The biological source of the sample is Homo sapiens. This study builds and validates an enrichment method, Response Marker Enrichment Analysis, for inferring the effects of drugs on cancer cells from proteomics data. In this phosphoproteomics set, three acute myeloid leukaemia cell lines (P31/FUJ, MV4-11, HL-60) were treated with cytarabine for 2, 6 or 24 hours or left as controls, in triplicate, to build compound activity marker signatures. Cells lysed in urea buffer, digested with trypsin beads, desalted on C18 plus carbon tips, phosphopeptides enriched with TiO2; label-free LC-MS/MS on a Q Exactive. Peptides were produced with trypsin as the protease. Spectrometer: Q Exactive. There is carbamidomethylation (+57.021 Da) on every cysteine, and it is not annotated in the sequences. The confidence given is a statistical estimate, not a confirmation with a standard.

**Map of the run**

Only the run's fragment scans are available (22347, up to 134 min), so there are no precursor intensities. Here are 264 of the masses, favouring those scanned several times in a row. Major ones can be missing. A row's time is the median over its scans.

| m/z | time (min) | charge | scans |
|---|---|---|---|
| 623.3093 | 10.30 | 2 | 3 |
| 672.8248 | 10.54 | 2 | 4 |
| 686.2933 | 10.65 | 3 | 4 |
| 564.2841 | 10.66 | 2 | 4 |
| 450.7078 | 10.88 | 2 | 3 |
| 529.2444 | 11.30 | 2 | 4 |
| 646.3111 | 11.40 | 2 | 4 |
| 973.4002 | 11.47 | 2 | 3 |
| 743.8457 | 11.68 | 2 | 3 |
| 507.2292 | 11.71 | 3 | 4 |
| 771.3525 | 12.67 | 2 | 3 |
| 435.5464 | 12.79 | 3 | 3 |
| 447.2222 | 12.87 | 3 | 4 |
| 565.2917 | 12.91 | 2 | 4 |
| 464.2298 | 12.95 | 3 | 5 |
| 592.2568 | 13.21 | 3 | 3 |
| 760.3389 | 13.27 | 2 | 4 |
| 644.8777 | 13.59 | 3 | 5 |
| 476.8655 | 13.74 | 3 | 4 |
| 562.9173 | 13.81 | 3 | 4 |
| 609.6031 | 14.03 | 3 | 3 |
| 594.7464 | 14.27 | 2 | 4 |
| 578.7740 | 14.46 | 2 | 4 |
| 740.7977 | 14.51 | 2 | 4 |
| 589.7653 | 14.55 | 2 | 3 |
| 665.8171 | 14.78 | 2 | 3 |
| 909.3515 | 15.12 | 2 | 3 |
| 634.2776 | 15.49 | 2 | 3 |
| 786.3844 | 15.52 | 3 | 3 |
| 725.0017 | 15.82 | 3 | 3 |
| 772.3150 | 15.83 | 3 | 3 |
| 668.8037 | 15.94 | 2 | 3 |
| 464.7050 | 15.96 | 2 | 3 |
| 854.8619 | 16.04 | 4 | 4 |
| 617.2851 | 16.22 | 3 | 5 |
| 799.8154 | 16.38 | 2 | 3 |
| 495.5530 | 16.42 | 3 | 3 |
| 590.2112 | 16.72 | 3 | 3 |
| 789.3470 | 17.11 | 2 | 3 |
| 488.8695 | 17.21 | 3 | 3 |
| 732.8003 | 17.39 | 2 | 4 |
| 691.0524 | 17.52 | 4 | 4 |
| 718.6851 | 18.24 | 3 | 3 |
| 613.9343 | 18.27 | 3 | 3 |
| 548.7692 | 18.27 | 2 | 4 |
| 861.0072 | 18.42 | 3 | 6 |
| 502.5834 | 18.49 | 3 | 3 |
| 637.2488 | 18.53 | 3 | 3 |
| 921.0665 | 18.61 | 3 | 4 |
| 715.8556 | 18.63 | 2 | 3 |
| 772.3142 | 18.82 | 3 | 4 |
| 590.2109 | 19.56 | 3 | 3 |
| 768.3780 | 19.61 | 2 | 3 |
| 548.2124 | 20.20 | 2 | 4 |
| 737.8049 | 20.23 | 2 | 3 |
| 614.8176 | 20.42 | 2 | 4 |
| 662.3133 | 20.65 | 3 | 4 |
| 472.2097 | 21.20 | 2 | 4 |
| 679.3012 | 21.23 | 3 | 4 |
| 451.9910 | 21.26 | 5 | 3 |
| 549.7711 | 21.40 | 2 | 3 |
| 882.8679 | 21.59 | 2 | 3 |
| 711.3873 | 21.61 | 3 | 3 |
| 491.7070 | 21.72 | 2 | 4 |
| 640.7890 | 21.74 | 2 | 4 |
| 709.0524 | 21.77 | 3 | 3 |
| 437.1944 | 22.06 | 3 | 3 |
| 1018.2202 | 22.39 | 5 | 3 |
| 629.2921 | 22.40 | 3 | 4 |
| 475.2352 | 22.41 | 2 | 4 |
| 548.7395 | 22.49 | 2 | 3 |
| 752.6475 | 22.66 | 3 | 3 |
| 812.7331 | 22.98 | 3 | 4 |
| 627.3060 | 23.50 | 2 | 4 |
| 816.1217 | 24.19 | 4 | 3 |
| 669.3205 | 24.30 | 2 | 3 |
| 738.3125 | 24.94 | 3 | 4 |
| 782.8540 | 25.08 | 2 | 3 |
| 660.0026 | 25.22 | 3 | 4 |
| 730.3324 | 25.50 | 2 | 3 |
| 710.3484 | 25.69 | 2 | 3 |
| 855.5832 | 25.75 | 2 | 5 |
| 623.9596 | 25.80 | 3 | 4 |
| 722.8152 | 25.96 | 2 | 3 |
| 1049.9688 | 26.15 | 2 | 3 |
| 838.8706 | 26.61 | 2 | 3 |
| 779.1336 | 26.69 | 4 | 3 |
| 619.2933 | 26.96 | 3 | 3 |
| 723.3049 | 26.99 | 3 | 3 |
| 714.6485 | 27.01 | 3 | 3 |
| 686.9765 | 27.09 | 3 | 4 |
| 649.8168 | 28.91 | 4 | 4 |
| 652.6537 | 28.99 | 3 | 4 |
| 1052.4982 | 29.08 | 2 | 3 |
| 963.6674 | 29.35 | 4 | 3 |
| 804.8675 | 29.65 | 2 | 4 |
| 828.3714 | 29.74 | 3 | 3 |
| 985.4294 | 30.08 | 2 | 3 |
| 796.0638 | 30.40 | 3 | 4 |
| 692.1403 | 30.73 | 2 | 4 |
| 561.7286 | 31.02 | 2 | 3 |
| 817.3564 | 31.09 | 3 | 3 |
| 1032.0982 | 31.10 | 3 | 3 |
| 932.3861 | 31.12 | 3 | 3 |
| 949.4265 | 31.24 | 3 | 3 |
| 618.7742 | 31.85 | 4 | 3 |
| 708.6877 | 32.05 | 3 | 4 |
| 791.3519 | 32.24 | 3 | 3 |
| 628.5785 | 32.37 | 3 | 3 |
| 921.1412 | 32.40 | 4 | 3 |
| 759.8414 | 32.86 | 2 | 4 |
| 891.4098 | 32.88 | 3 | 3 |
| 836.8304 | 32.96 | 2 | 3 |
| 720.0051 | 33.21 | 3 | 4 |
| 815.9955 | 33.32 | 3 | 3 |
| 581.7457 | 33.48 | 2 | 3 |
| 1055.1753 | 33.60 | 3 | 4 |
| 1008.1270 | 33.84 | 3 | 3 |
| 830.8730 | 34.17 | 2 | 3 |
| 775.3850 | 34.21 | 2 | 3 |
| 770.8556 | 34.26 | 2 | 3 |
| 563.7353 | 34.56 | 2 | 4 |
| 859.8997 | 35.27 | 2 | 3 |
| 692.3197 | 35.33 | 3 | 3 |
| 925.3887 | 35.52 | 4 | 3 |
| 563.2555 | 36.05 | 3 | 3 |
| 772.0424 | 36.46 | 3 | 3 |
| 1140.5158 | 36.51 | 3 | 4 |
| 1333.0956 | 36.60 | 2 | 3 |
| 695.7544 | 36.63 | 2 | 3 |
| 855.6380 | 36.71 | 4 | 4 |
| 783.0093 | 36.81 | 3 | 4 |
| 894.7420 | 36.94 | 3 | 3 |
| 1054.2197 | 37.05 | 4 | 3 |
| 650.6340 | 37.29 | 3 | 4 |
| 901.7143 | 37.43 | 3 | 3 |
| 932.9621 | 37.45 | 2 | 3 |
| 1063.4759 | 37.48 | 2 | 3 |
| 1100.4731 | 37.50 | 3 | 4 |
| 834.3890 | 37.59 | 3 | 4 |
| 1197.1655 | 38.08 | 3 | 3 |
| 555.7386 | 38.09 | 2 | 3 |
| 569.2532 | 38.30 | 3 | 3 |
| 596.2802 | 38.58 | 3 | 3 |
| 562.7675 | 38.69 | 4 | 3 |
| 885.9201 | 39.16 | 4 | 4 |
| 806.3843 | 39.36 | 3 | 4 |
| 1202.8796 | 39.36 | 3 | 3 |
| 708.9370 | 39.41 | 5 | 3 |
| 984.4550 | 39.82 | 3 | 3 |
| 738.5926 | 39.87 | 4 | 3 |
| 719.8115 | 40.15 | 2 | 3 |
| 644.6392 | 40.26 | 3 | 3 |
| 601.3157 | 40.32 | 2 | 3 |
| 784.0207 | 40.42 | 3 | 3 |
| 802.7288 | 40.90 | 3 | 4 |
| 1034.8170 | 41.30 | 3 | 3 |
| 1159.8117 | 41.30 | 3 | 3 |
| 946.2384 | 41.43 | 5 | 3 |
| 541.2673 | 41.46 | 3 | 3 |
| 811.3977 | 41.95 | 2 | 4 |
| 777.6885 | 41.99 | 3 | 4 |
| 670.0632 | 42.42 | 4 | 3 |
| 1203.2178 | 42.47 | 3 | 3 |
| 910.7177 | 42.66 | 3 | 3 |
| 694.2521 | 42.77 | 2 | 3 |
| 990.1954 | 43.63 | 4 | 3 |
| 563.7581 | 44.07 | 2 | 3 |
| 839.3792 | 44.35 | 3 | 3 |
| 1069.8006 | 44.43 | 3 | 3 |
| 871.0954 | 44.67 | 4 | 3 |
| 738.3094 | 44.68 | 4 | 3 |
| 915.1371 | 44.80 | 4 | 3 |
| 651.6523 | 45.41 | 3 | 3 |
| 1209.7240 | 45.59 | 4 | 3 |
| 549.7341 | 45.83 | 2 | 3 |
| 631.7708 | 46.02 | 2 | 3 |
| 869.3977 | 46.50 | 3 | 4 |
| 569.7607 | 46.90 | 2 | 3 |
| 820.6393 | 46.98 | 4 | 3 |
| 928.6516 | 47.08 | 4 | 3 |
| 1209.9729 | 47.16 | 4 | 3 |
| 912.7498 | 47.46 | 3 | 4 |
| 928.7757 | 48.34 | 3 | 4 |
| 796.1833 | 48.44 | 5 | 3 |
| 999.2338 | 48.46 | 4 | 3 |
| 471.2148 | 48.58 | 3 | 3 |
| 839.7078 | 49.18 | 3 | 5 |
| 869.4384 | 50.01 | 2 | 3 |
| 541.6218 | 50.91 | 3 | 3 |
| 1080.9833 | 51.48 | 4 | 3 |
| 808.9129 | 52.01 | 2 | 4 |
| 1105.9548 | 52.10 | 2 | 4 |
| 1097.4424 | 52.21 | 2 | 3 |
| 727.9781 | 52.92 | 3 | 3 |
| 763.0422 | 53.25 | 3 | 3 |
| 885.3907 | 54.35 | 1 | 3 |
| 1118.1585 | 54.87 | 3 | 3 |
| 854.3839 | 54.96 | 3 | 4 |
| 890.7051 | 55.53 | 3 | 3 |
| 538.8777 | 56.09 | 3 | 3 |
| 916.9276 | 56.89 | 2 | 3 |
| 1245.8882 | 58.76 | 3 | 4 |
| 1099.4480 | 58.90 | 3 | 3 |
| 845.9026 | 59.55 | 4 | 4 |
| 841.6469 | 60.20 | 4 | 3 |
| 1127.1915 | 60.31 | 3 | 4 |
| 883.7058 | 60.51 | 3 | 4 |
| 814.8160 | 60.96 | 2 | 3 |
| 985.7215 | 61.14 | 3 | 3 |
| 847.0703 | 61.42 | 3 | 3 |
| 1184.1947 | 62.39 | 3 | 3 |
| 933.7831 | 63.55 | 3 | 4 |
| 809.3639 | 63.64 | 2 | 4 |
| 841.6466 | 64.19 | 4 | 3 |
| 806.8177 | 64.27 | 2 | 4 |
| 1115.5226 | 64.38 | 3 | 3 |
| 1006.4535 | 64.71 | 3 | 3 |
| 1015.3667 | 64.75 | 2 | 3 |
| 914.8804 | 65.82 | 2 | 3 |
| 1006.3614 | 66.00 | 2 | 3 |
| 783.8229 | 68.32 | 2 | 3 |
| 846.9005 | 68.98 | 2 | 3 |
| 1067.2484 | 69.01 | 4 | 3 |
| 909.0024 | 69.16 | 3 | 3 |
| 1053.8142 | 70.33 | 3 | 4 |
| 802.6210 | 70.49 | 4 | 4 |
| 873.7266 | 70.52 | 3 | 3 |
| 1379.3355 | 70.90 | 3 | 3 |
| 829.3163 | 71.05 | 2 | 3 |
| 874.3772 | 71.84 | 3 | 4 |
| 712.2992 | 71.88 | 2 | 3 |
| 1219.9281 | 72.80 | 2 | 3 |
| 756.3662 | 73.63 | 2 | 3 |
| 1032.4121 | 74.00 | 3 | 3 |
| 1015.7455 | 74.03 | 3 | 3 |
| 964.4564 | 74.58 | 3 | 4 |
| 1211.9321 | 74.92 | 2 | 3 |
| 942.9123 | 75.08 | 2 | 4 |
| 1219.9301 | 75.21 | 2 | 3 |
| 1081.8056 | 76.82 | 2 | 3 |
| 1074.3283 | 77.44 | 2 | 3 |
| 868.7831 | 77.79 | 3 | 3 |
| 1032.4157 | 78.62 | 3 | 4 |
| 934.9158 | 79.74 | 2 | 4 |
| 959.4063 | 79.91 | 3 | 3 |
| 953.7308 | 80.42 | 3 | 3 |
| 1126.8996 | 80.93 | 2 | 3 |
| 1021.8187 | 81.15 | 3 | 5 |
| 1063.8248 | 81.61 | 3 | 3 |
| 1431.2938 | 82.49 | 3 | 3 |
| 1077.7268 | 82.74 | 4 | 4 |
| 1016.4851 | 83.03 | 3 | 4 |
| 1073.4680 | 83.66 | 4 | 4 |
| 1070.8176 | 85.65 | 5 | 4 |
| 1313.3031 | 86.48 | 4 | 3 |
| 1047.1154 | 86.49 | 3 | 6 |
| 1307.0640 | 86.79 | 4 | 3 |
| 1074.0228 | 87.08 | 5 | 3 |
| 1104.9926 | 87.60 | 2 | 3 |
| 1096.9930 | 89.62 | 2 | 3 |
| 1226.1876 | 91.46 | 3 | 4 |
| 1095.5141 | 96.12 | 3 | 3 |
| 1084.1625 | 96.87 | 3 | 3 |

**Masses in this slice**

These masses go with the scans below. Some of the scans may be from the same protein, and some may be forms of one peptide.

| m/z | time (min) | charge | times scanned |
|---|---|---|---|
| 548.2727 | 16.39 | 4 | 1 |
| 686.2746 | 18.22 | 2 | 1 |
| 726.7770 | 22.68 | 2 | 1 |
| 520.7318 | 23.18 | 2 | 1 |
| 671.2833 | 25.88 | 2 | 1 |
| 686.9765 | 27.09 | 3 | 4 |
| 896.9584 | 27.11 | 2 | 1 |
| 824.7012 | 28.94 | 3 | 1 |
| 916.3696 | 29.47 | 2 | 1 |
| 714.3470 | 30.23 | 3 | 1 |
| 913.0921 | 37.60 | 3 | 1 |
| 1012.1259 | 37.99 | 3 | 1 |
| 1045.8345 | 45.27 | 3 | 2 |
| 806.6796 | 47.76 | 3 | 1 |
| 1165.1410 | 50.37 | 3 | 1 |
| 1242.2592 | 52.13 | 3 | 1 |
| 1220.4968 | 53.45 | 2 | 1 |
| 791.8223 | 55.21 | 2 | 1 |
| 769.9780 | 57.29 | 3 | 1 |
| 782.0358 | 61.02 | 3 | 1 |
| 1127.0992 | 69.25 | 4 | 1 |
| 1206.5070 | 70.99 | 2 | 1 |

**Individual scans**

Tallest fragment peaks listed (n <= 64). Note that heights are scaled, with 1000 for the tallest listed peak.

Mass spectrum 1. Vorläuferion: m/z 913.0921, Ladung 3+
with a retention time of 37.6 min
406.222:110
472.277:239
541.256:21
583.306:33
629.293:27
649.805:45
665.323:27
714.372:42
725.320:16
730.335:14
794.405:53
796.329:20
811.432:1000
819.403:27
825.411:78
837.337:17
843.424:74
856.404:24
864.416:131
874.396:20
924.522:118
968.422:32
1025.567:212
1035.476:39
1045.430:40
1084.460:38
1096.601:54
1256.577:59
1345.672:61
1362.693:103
Candidates:
1. GQVSQETLSEEAS(ph)SQATLPNQPVEK | toss-up, 40%
2. GQVSQETLSEEASS(ph)QATLPNQPVEK | long shot, 30%
3. GQVSQETLS(ph)EEASSQATLPNQPVEK | long shot, 15%
Matched peaks (top candidate):
m/z 472.277: y4
m/z 714.372: y6
m/z 811.432: y7
m/z 406.222: y7 2+
m/z 924.522: y8
m/z 1025.567: y9
m/z 1096.601: y10
m/z 629.293: b6
m/z 730.335: b7
m/z 843.424: b8
m/z 583.306: y5-NH3
m/z 794.405: y7-NH3
m/z 825.411: b8-H2O
m/z 665.323: PNQPVE internal

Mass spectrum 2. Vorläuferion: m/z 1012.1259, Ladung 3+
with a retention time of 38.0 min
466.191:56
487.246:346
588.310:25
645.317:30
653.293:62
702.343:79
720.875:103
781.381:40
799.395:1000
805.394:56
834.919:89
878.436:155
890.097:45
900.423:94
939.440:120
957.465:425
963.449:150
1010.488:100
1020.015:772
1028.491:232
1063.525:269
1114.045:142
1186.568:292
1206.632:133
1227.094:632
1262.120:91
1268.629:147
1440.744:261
Candidates:
1. IYISNTFS(ph)PSKAEGDSAGTAGTPGGTPAGDK | toss-up, 50%
2. IYISNTFSPSKAEGDS(ph)AGTAGTPGGTPAGDK | long shot, 10%
3. IYISNTFSPS(ph)KAEGDSAGTAGTPGGTPAGDK | long shot, 10%
4. IYIS(ph)NTFSPSKAEGDSAGTAGTPGGTPAGDK | long shot, 5%
Matched peaks (top candidate):
m/z 487.246: y5
m/z 588.310: y6
m/z 645.317: y7
m/z 702.343: y8
m/z 799.395: y9
m/z 957.465: y11
m/z 1028.491: y12
m/z 1186.568: y14
m/z 781.381: y9-H2O
m/z 939.440: y11-H2O
m/z 1010.488: y12-H2O

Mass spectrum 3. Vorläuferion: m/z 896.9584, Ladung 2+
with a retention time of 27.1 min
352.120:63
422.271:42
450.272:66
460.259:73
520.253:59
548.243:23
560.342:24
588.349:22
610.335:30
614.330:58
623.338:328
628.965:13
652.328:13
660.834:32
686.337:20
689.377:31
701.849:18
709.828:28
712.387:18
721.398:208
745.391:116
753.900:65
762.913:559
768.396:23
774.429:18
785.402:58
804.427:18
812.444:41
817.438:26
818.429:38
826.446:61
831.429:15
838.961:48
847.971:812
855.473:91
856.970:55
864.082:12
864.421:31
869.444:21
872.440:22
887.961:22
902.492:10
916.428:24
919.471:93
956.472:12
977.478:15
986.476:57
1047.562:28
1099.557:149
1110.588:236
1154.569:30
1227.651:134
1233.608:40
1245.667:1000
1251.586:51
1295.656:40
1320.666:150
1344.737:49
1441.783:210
Candidates:
1. AVT(ph)PVPTKTEEVSNLK | near certain, 99%
Matched peaks:
m/z 560.342: y5
m/z 689.377: y6
m/z 818.429: y7
m/z 919.471: y8
m/z 1047.562: y9
m/z 1245.667: y11
m/z 623.338: y11 2+
m/z 1344.737: y12
m/z 1441.783: y13
m/z 721.398: y13 2+
m/z 352.120: b3
m/z 548.243: b5
m/z 1227.651: y11-H2O
m/z 614.330: y11-H2O 2+
m/z 712.387: y13-H2O 2+
m/z 762.913: y14-H3PO4 2+
m/z 812.444: y15-H3PO4 2+
m/z 450.272: b5-H3PO4
m/z 520.253: a5
m/z 847.971: precursor-H3PO4 2+
m/z 887.961: precursor-H2O 2+
m/z 686.337: PTKTEE internal

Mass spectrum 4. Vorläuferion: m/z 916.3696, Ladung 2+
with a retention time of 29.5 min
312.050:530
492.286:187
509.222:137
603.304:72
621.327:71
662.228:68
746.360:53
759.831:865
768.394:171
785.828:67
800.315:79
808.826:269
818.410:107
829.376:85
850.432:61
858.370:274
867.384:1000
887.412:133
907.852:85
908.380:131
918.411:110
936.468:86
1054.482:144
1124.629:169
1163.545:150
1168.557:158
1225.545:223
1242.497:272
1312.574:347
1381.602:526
Candidates:
1. SQHS(ph)SGNGNDFEMITK | likely, 75%
2. SQHSS(ph)GNGNDFEMITK | long shot, 20%
Matched peaks (top candidate):
m/z 492.286: y4
m/z 621.327: y5
m/z 768.394: y6
m/z 1054.482: y9
m/z 1225.545: y11
m/z 1312.574: y12
m/z 808.826: y14 2+
m/z 1381.602: y13-H3PO4
m/z 759.831: y14-H3PO4 2+
m/z 800.315: y14-NH3 2+
m/z 1242.497: b12-H3PO4
m/z 662.228: b12-NH3 2+
m/z 867.384: precursor-H3PO4 2+
m/z 907.852: precursor-NH3 2+

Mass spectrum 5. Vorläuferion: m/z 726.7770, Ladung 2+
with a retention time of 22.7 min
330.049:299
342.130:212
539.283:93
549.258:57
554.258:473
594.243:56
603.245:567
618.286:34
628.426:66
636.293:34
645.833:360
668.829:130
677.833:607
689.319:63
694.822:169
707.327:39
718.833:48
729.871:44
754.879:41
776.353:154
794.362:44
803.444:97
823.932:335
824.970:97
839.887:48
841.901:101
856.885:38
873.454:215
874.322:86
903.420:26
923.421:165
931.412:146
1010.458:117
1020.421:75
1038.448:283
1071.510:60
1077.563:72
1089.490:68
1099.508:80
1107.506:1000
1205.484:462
Candidates:
1. SCPSFS(ph)ASSEGTR | near certain, 98%
Matched peaks:
m/z 549.258: y5
m/z 636.293: y6
m/z 707.327: y7
m/z 874.322: y8
m/z 1205.484: y11
m/z 603.245: y11 2+
m/z 618.286: y6-H2O
m/z 689.319: y7-H2O
m/z 776.353: y8-H3PO4
m/z 923.421: y9-H3PO4
m/z 1010.458: y10-H3PO4
m/z 1107.506: y11-H3PO4
m/z 554.258: y11-H3PO4 2+
m/z 594.243: y11-H2O 2+

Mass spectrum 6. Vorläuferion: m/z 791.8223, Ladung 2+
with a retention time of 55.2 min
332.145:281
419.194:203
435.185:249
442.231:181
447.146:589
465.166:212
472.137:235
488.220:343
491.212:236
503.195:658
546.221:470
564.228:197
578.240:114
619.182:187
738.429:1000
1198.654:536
Candidates:
1. IDFDSVSSIM(ox)AS(ph)SQ | toss-up, 40%
2. IDFDSVSSIM(ox)ASS(ph)Q | long shot, 35%
3. IDFDSVS(ph)SIM(ox)ASSQ | long shot, 5%
4. IDFDSVSS(ph)IM(ox)ASSQ | long shot, 5%
Matched peaks (top candidate):
m/z 472.137: y4
m/z 619.182: y5
m/z 491.212: b4
m/z 578.240: b5

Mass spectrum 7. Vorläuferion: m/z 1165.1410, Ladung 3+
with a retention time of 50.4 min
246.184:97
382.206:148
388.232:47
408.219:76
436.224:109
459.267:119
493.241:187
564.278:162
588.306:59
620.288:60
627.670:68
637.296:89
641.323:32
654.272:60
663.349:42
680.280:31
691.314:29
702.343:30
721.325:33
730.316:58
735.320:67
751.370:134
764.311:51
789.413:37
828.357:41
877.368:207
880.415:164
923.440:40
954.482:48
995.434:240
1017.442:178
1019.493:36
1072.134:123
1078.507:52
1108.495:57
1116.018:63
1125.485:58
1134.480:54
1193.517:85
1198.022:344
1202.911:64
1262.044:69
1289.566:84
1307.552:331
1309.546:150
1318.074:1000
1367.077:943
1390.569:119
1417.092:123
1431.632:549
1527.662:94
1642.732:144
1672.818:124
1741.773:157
Candidates:
1. (pyro)-QAPGVGAVGGGS(ph)PEREEVGAGYNS(ph)EDEYEAAAAR | very likely, 90%
Matched peaks:
m/z 388.232: y4
m/z 459.267: y5
m/z 588.306: y6
m/z 751.370: y7
m/z 880.415: y8
m/z 995.434: y9
m/z 436.224: b5
m/z 493.241: b6
m/z 564.278: b7
m/z 663.349: b8
m/z 1193.517: y11-H3PO4
m/z 1307.552: y12-H3PO4
m/z 654.272: y12-H3PO4 2+
m/z 1527.662: y14-H3PO4
m/z 764.311: y14-H3PO4 2+
m/z 828.357: y16-H3PO4 2+
m/z 1198.022: y22-H3PO4 2+
m/z 1367.077: y26-H3PO4 2+
m/z 1642.732: y33-H3PO4 2+
m/z 382.206: PGVGA internal

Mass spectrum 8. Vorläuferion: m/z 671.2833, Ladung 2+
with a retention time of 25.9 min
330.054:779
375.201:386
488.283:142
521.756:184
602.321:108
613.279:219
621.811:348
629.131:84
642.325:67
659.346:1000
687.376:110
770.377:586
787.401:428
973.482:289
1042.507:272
Candidates:
1. SNS(ph)WQGNLGGNK | very likely, 95%
Matched peaks:
m/z 375.201: y4
m/z 488.283: y5
m/z 602.321: y6
m/z 659.346: y7
m/z 787.401: y8
m/z 973.482: y9
m/z 642.325: y7-NH3
m/z 770.377: y8-NH3
m/z 1042.507: y10-H3PO4
m/z 521.756: y10-H3PO4 2+

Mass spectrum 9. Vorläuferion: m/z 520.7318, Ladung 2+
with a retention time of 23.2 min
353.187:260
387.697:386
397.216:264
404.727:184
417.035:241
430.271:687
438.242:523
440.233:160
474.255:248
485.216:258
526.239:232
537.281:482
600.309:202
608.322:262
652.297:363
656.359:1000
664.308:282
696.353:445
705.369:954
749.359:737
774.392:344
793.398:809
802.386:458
Candidates:
1. APS(ph)PASFQR | near certain, 98%
Matched peaks:
m/z 537.281: y4
m/z 608.322: y5
m/z 705.369: y6
m/z 353.187: y6 2+
m/z 485.216: y8 2+
m/z 774.392: y7-H3PO4
m/z 387.697: y7-H3PO4 2+

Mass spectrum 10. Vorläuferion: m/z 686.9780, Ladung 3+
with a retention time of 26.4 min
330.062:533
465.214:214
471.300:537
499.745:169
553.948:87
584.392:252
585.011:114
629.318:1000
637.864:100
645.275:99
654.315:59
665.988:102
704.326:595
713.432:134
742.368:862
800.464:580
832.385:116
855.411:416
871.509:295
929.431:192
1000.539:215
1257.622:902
Candidates:
1. T(ph)PAPEPEPCEASELPAKR | near certain, 99%
Matched peaks:
m/z 471.300: y4
m/z 584.392: y5
m/z 713.432: y6
m/z 800.464: y7
m/z 871.509: y8
m/z 1000.539: y9
m/z 1257.622: y11
m/z 629.318: y11 2+
m/z 742.368: y13 2+
m/z 855.411: y15 2+
m/z 704.326: b7-H3PO4
m/z 654.315: precursor-H3PO4 3+

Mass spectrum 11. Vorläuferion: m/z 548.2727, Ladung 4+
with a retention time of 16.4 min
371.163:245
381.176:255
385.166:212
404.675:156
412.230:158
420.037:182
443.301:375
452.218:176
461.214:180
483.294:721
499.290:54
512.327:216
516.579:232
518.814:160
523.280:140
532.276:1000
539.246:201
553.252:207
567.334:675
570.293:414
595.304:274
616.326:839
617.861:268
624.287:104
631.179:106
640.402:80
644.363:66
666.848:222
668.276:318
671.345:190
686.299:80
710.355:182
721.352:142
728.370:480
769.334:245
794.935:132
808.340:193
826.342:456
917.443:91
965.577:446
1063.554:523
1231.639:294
Candidates:
1. SETAPAETATPAPVEKS(ph)PAKK | very likely, 90%
Matched peaks:
m/z 443.301: y4
m/z 1063.554: y9
m/z 532.276: y9 2+
m/z 1231.639: y11
m/z 616.326: y11 2+
m/z 666.848: y12 2+
m/z 686.299: b7
m/z 512.327: y5-H3PO4
m/z 640.402: y6-H3PO4
m/z 721.352: y6-NH3
m/z 965.577: y9-H3PO4
m/z 483.294: y9-H3PO4 2+
m/z 523.280: y9-H2O 2+
m/z 518.814: y10-H3PO4 2+
m/z 567.334: y11-H3PO4 2+
m/z 617.861: y12-H3PO4 2+
m/z 371.163: b4-H2O
m/z 539.246: b6-H2O
m/z 668.276: b7-H2O
m/z 769.334: b8-H2O

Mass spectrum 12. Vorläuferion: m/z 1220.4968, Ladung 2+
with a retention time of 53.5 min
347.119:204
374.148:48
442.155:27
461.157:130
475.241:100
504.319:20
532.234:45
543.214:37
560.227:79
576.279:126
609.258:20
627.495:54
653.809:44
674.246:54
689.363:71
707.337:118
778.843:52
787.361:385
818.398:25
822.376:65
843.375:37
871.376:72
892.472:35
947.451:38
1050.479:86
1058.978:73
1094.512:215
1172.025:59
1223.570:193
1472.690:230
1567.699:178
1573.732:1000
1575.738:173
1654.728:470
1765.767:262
Candidates:
1. WCNVQSTQDEFEELTMS(ph)QK | likely, 75%
2. WCNVQSTQDEFEELT(ph)MSQK | long shot, 20%
Matched peaks (top candidate):
m/z 674.246: y5
m/z 347.119: b2
m/z 461.157: b3
m/z 560.227: b4
m/z 475.241: y4-H3PO4
m/z 576.279: y5-H3PO4
m/z 689.363: y6-H3PO4
m/z 818.398: y7-H3PO4
m/z 947.451: y8-H3PO4
m/z 1094.512: y9-H3PO4
m/z 1223.570: y10-H3PO4
m/z 1567.699: y13-H3PO4
m/z 1654.728: y14-H3PO4
m/z 532.234: a4
m/z 374.148: CNV internal

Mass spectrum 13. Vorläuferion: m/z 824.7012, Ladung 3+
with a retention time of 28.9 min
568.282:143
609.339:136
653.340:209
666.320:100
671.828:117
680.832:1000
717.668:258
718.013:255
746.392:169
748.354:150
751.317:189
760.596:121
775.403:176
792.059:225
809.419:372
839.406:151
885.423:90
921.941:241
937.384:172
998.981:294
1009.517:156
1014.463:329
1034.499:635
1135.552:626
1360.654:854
Candidates:
1. S(ph)PGPGPGPGAGAEPGATGGSSHFISSR | very likely, 90%
Matched peaks:
m/z 609.339: y5
m/z 746.392: y6
m/z 1034.499: y10
m/z 1135.552: y11
m/z 568.282: y11 2+
m/z 1360.654: y14
m/z 680.832: y14 2+
m/z 921.941: y20 2+
m/z 998.981: y22 2+
m/z 671.828: y14-H2O 2+
m/z 885.423: b12-H3PO4
m/z 1014.463: b13-H3PO4
m/z 792.059: precursor-H3PO4 3+

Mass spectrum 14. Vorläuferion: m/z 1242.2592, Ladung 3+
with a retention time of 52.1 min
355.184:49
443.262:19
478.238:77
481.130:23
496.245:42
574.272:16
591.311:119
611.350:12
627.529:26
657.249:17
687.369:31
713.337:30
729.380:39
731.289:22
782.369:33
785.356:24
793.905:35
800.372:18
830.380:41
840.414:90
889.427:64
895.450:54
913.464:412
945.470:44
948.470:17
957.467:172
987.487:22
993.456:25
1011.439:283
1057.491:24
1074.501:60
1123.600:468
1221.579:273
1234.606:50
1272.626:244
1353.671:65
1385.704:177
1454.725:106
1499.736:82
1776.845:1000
Candidates:
1. VGGTKPAGGDFGEVLNSAANASATTTEPLPEKTQES(ph)L | likely, 65%
2. VGGTKPAGGDFGEVLNSAANASATTTEPLPEKT(ph)QESL | long shot, 25%
Matched peaks (top candidate):
m/z 657.249: y5
m/z 785.356: y6
m/z 1011.439: y8
m/z 1221.579: y10
m/z 443.262: b5
m/z 611.350: b7
m/z 840.414: b10
m/z 987.487: b11
m/z 1272.626: b14
m/z 1385.704: b15
m/z 1499.736: b16
m/z 793.905: b17 2+
m/z 957.467: b21 2+
m/z 687.369: y6-H3PO4
m/z 913.464: y8-H3PO4
m/z 1123.600: y10-H3PO4
m/z 1353.671: y12-H3PO4
m/z 1454.725: y13-H3PO4
m/z 948.470: b21-H2O 2+

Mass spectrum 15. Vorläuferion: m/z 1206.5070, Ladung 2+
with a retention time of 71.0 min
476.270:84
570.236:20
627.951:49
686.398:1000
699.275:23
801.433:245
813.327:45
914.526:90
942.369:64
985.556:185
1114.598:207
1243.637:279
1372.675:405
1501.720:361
Candidates:
1. GEDAEES(ph)LEEEEALDPLGIMR | very likely, 90%
Matched peaks:
m/z 476.270: y4
m/z 686.398: y6
m/z 801.433: y7
m/z 914.526: y8
m/z 985.556: y9
m/z 1114.598: y10
m/z 1243.637: y11
m/z 1372.675: y12
m/z 1501.720: y13
m/z 813.327: b8-H3PO4
m/z 942.369: b9-H3PO4

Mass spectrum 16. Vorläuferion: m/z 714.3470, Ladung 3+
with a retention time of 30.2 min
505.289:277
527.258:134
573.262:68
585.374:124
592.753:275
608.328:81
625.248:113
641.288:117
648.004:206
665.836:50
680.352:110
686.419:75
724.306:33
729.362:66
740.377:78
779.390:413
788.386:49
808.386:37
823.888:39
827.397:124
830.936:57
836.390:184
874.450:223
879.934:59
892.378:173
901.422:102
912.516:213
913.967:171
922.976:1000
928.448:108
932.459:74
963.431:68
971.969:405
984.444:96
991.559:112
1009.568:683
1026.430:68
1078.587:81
Candidates:
1. TPPSTTVGSHS(ph)PPETPVLTR | very likely, 95%
Matched peaks:
m/z 585.374: y5
m/z 686.419: y6
m/z 912.516: y8
m/z 1009.568: y9
m/z 505.289: y9 2+
m/z 879.934: y16 2+
m/z 971.969: y18 2+
m/z 991.559: y9-H2O
m/z 1078.587: y10-H3PO4
m/z 608.328: y11-H3PO4 2+
m/z 680.352: y13-H3PO4 2+
m/z 830.936: y16-H3PO4 2+
m/z 874.450: y17-H3PO4 2+
m/z 922.976: y18-H3PO4 2+

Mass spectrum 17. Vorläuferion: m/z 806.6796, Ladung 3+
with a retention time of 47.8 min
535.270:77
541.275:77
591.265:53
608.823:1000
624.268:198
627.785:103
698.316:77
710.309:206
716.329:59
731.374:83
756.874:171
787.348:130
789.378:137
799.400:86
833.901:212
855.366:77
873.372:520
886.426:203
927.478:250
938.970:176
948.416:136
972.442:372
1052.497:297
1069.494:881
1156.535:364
Candidates:
1. YSPTSPTYS(ph)PTSPVYTPTS(ph)PK | long shot, 15%
2. YSPTS(ph)PTYSPTSPVYTPTS(ph)PK | long shot, 10%
3. YSPTSPTYS(ph)PTSPVY(ph)TPTSPK | long shot, 10%
4. YS(ph)PTSPTYSPTSPVYTPTS(ph)PK | long shot, 5%
Matched peaks (top candidate):
m/z 710.309: y6
m/z 873.372: y7
m/z 972.442: y8
m/z 1069.494: y9
m/z 1156.535: y10
m/z 855.366: y7-H2O
m/z 716.329: b7-H2O

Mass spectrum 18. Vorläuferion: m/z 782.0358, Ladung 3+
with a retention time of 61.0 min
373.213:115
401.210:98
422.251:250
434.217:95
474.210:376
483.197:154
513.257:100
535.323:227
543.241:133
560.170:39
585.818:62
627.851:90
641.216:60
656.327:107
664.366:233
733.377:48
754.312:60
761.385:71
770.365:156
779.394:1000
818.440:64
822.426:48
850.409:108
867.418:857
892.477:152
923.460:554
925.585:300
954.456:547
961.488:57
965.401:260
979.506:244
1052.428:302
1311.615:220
Candidates:
1. ETAVPGPLGIEDISPNLS(ph)PDDK | very likely, 90%
Matched peaks:
m/z 474.210: y4
m/z 641.216: y5
m/z 754.312: y6
m/z 965.401: y8
m/z 483.197: y8 2+
m/z 1052.428: y9
m/z 401.210: b4
m/z 822.426: b9
m/z 543.241: y5-H3PO4
m/z 656.327: y6-H3PO4
m/z 770.365: y7-H3PO4
m/z 867.418: y8-H3PO4
m/z 434.217: y8-H3PO4 2+
m/z 954.456: y9-H3PO4
m/z 1311.615: y12-H3PO4
m/z 923.460: y18-H3PO4 2+
m/z 535.323: PGPLGI internal

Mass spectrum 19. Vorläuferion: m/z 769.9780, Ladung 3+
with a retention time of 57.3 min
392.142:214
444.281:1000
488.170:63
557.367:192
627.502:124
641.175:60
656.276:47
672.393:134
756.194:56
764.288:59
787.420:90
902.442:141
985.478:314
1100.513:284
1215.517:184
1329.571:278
Candidates:
1. GGEFDEFVNDDT(ph)DDDLPISK | very likely, 90%
Matched peaks:
m/z 444.281: y4
m/z 557.367: y5
m/z 672.393: y6
m/z 787.420: y7
m/z 902.442: y8
m/z 985.478: y9-H3PO4
m/z 1100.513: y10-H3PO4
m/z 1329.571: y12-H3PO4

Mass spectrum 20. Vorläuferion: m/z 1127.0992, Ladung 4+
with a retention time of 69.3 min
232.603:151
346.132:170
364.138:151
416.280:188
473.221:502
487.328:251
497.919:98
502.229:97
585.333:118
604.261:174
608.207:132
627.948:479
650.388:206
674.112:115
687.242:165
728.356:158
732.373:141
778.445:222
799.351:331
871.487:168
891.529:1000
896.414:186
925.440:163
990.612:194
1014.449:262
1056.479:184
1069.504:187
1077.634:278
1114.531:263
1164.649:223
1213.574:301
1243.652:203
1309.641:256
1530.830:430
Candidates: no reliable match

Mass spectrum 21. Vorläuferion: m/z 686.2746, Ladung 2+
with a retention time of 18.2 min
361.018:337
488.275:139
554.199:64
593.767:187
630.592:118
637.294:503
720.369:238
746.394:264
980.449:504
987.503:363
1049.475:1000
Candidates:
1. SHS(ph)METMVGGQK | likely, 80%
2. S(ph)HSMETMVGGQK | long shot, 10%
Matched peaks (top candidate):
m/z 488.275: y5
m/z 720.369: y7
m/z 980.449: y9
m/z 1049.475: y10-H3PO4
m/z 593.767: y11-H3PO4 2+
m/z 554.199: b5-H3PO4
m/z 637.294: precursor-H3PO4 2+

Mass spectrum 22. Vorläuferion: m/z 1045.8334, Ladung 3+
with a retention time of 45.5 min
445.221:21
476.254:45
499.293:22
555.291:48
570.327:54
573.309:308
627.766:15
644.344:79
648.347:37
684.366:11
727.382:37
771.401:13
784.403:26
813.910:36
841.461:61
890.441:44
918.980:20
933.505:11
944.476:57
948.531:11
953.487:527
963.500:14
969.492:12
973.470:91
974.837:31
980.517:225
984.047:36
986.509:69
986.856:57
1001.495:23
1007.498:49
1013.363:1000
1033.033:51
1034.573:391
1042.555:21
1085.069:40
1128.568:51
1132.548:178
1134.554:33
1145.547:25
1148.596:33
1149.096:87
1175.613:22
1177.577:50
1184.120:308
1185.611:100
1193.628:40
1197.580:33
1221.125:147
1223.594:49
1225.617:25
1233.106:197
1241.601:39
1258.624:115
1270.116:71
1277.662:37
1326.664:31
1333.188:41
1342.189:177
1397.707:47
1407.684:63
Candidates:
1. KQELANSSDATLPDRPLS(ph)PPLT(ph)APPTMK | near certain, 99%
Matched peaks:
m/z 476.254: y4
m/z 573.309: y5
m/z 644.344: y6
m/z 1132.548: y10
m/z 499.293: b4
m/z 570.327: b5
m/z 684.366: b6
m/z 771.401: b7
m/z 973.470: b9
m/z 1145.547: b11
m/z 1258.624: b12
m/z 813.910: b15 2+
m/z 918.980: b17 2+
m/z 555.291: y5-H2O
m/z 727.382: y7-H3PO4
m/z 1034.573: y10-H3PO4
m/z 784.403: y14-H3PO4 2+
m/z 890.441: y16-H3PO4 2+
m/z 1033.033: y19-H3PO4 2+
m/z 1177.577: y22-H3PO4 2+
m/z 1270.116: y24-H3PO4 2+
m/z 1326.664: y25-H3PO4 2+
m/z 1241.601: b12-NH3
m/z 953.487: b18-H3PO4 2+
m/z 1197.580: b22-H3PO4 2+
m/z 1233.106: b23-H3PO4 2+

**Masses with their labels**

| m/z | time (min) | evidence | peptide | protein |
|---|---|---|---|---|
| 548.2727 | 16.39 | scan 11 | SETAPAETATPAPVEKS(ph)PAKK | H1-5 |
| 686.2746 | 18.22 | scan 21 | SHS(ph)METMVGGQK (site uncertain) | RAP1GAP2 |
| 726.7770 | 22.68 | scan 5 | SCPSFS(ph)ASSEGTR | DCK |
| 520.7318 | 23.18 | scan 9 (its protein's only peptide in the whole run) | APS(ph)PASFQR | ARID1B (rests on one peptide) |
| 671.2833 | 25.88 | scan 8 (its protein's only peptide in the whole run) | SNS(ph)WQGNLGGNK | ADAM22 (rests on one peptide) |
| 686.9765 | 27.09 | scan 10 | T(ph)PAPEPEPCEASELPAKR | CIZ1 |
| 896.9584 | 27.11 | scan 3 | AVT(ph)PVPTKTEEVSNLK | LARP1 |
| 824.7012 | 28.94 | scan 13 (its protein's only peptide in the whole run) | S(ph)PGPGPGPGAGAEPGATGGSSHFISSR | ATAD2B (rests on one peptide) |
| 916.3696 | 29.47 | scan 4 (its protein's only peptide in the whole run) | SQHS(ph)SGNGNDFEMITK (site uncertain) | SEC62 (rests on one peptide) |
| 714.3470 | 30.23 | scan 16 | TPPSTTVGSHS(ph)PPETPVLTR | ZMYND8 |
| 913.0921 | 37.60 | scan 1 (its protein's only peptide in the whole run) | GQVSQETLSEEAS(ph)SQATLPNQPVEK (site uncertain) | FANCI (rests on one peptide) |
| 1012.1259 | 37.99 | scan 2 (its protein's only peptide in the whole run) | IYISNTFS(ph)PSKAEGDSAGTAGTPGGTPAGDK (uncertain) | SMARCD2, if the peptide is right (rests on one peptide) |
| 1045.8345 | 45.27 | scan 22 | KQELANSSDATLPDRPLS(ph)PPLT(ph)APPTMK | RAP1GAP2 |
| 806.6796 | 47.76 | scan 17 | YSPTSPTYS(ph)PTSPVYTPTS(ph)PK (only a guess) | POLR2A, if the peptide is right |
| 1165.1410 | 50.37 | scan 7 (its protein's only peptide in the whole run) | (pyro)-QAPGVGAVGGGS(ph)PEREEVGAGYNS(ph)EDEYEAAAAR | OTUD5 (rests on one peptide) |
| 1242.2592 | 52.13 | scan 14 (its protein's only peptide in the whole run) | VGGTKPAGGDFGEVLNSAANASATTTEPLPEKTQES(ph)L (site uncertain) | TPD52 (rests on one peptide) |
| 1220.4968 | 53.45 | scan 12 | WCNVQSTQDEFEELTMS(ph)QK (site uncertain) | DCK |
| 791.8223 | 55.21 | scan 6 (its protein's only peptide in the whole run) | IDFDSVSSIM(ox)AS(ph)SQ (site uncertain) | EIF3K (rests on one peptide) |
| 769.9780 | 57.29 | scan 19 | GGEFDEFVNDDT(ph)DDDLPISK | CTR9 |
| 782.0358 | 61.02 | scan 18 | ETAVPGPLGIEDISPNLS(ph)PDDK | TP53BP1 |
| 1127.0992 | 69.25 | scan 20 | no label | - |
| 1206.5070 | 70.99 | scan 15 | GEDAEES(ph)LEEEEALDPLGIMR | HS1BP3 |

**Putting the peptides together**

- Scans 5 and 12: 2 peptides of Deoxycytidine kinase (DCK, P27707). These scans cover residues 8-20 and 58-76 of its 260 residues.
- Scans 21 and 22: 2 peptides of Rap1 GTPase-activating protein 2 (RAP1GAP2, Q684P5). These scans cover residues 28-55 and 505-516 of its 730 residues.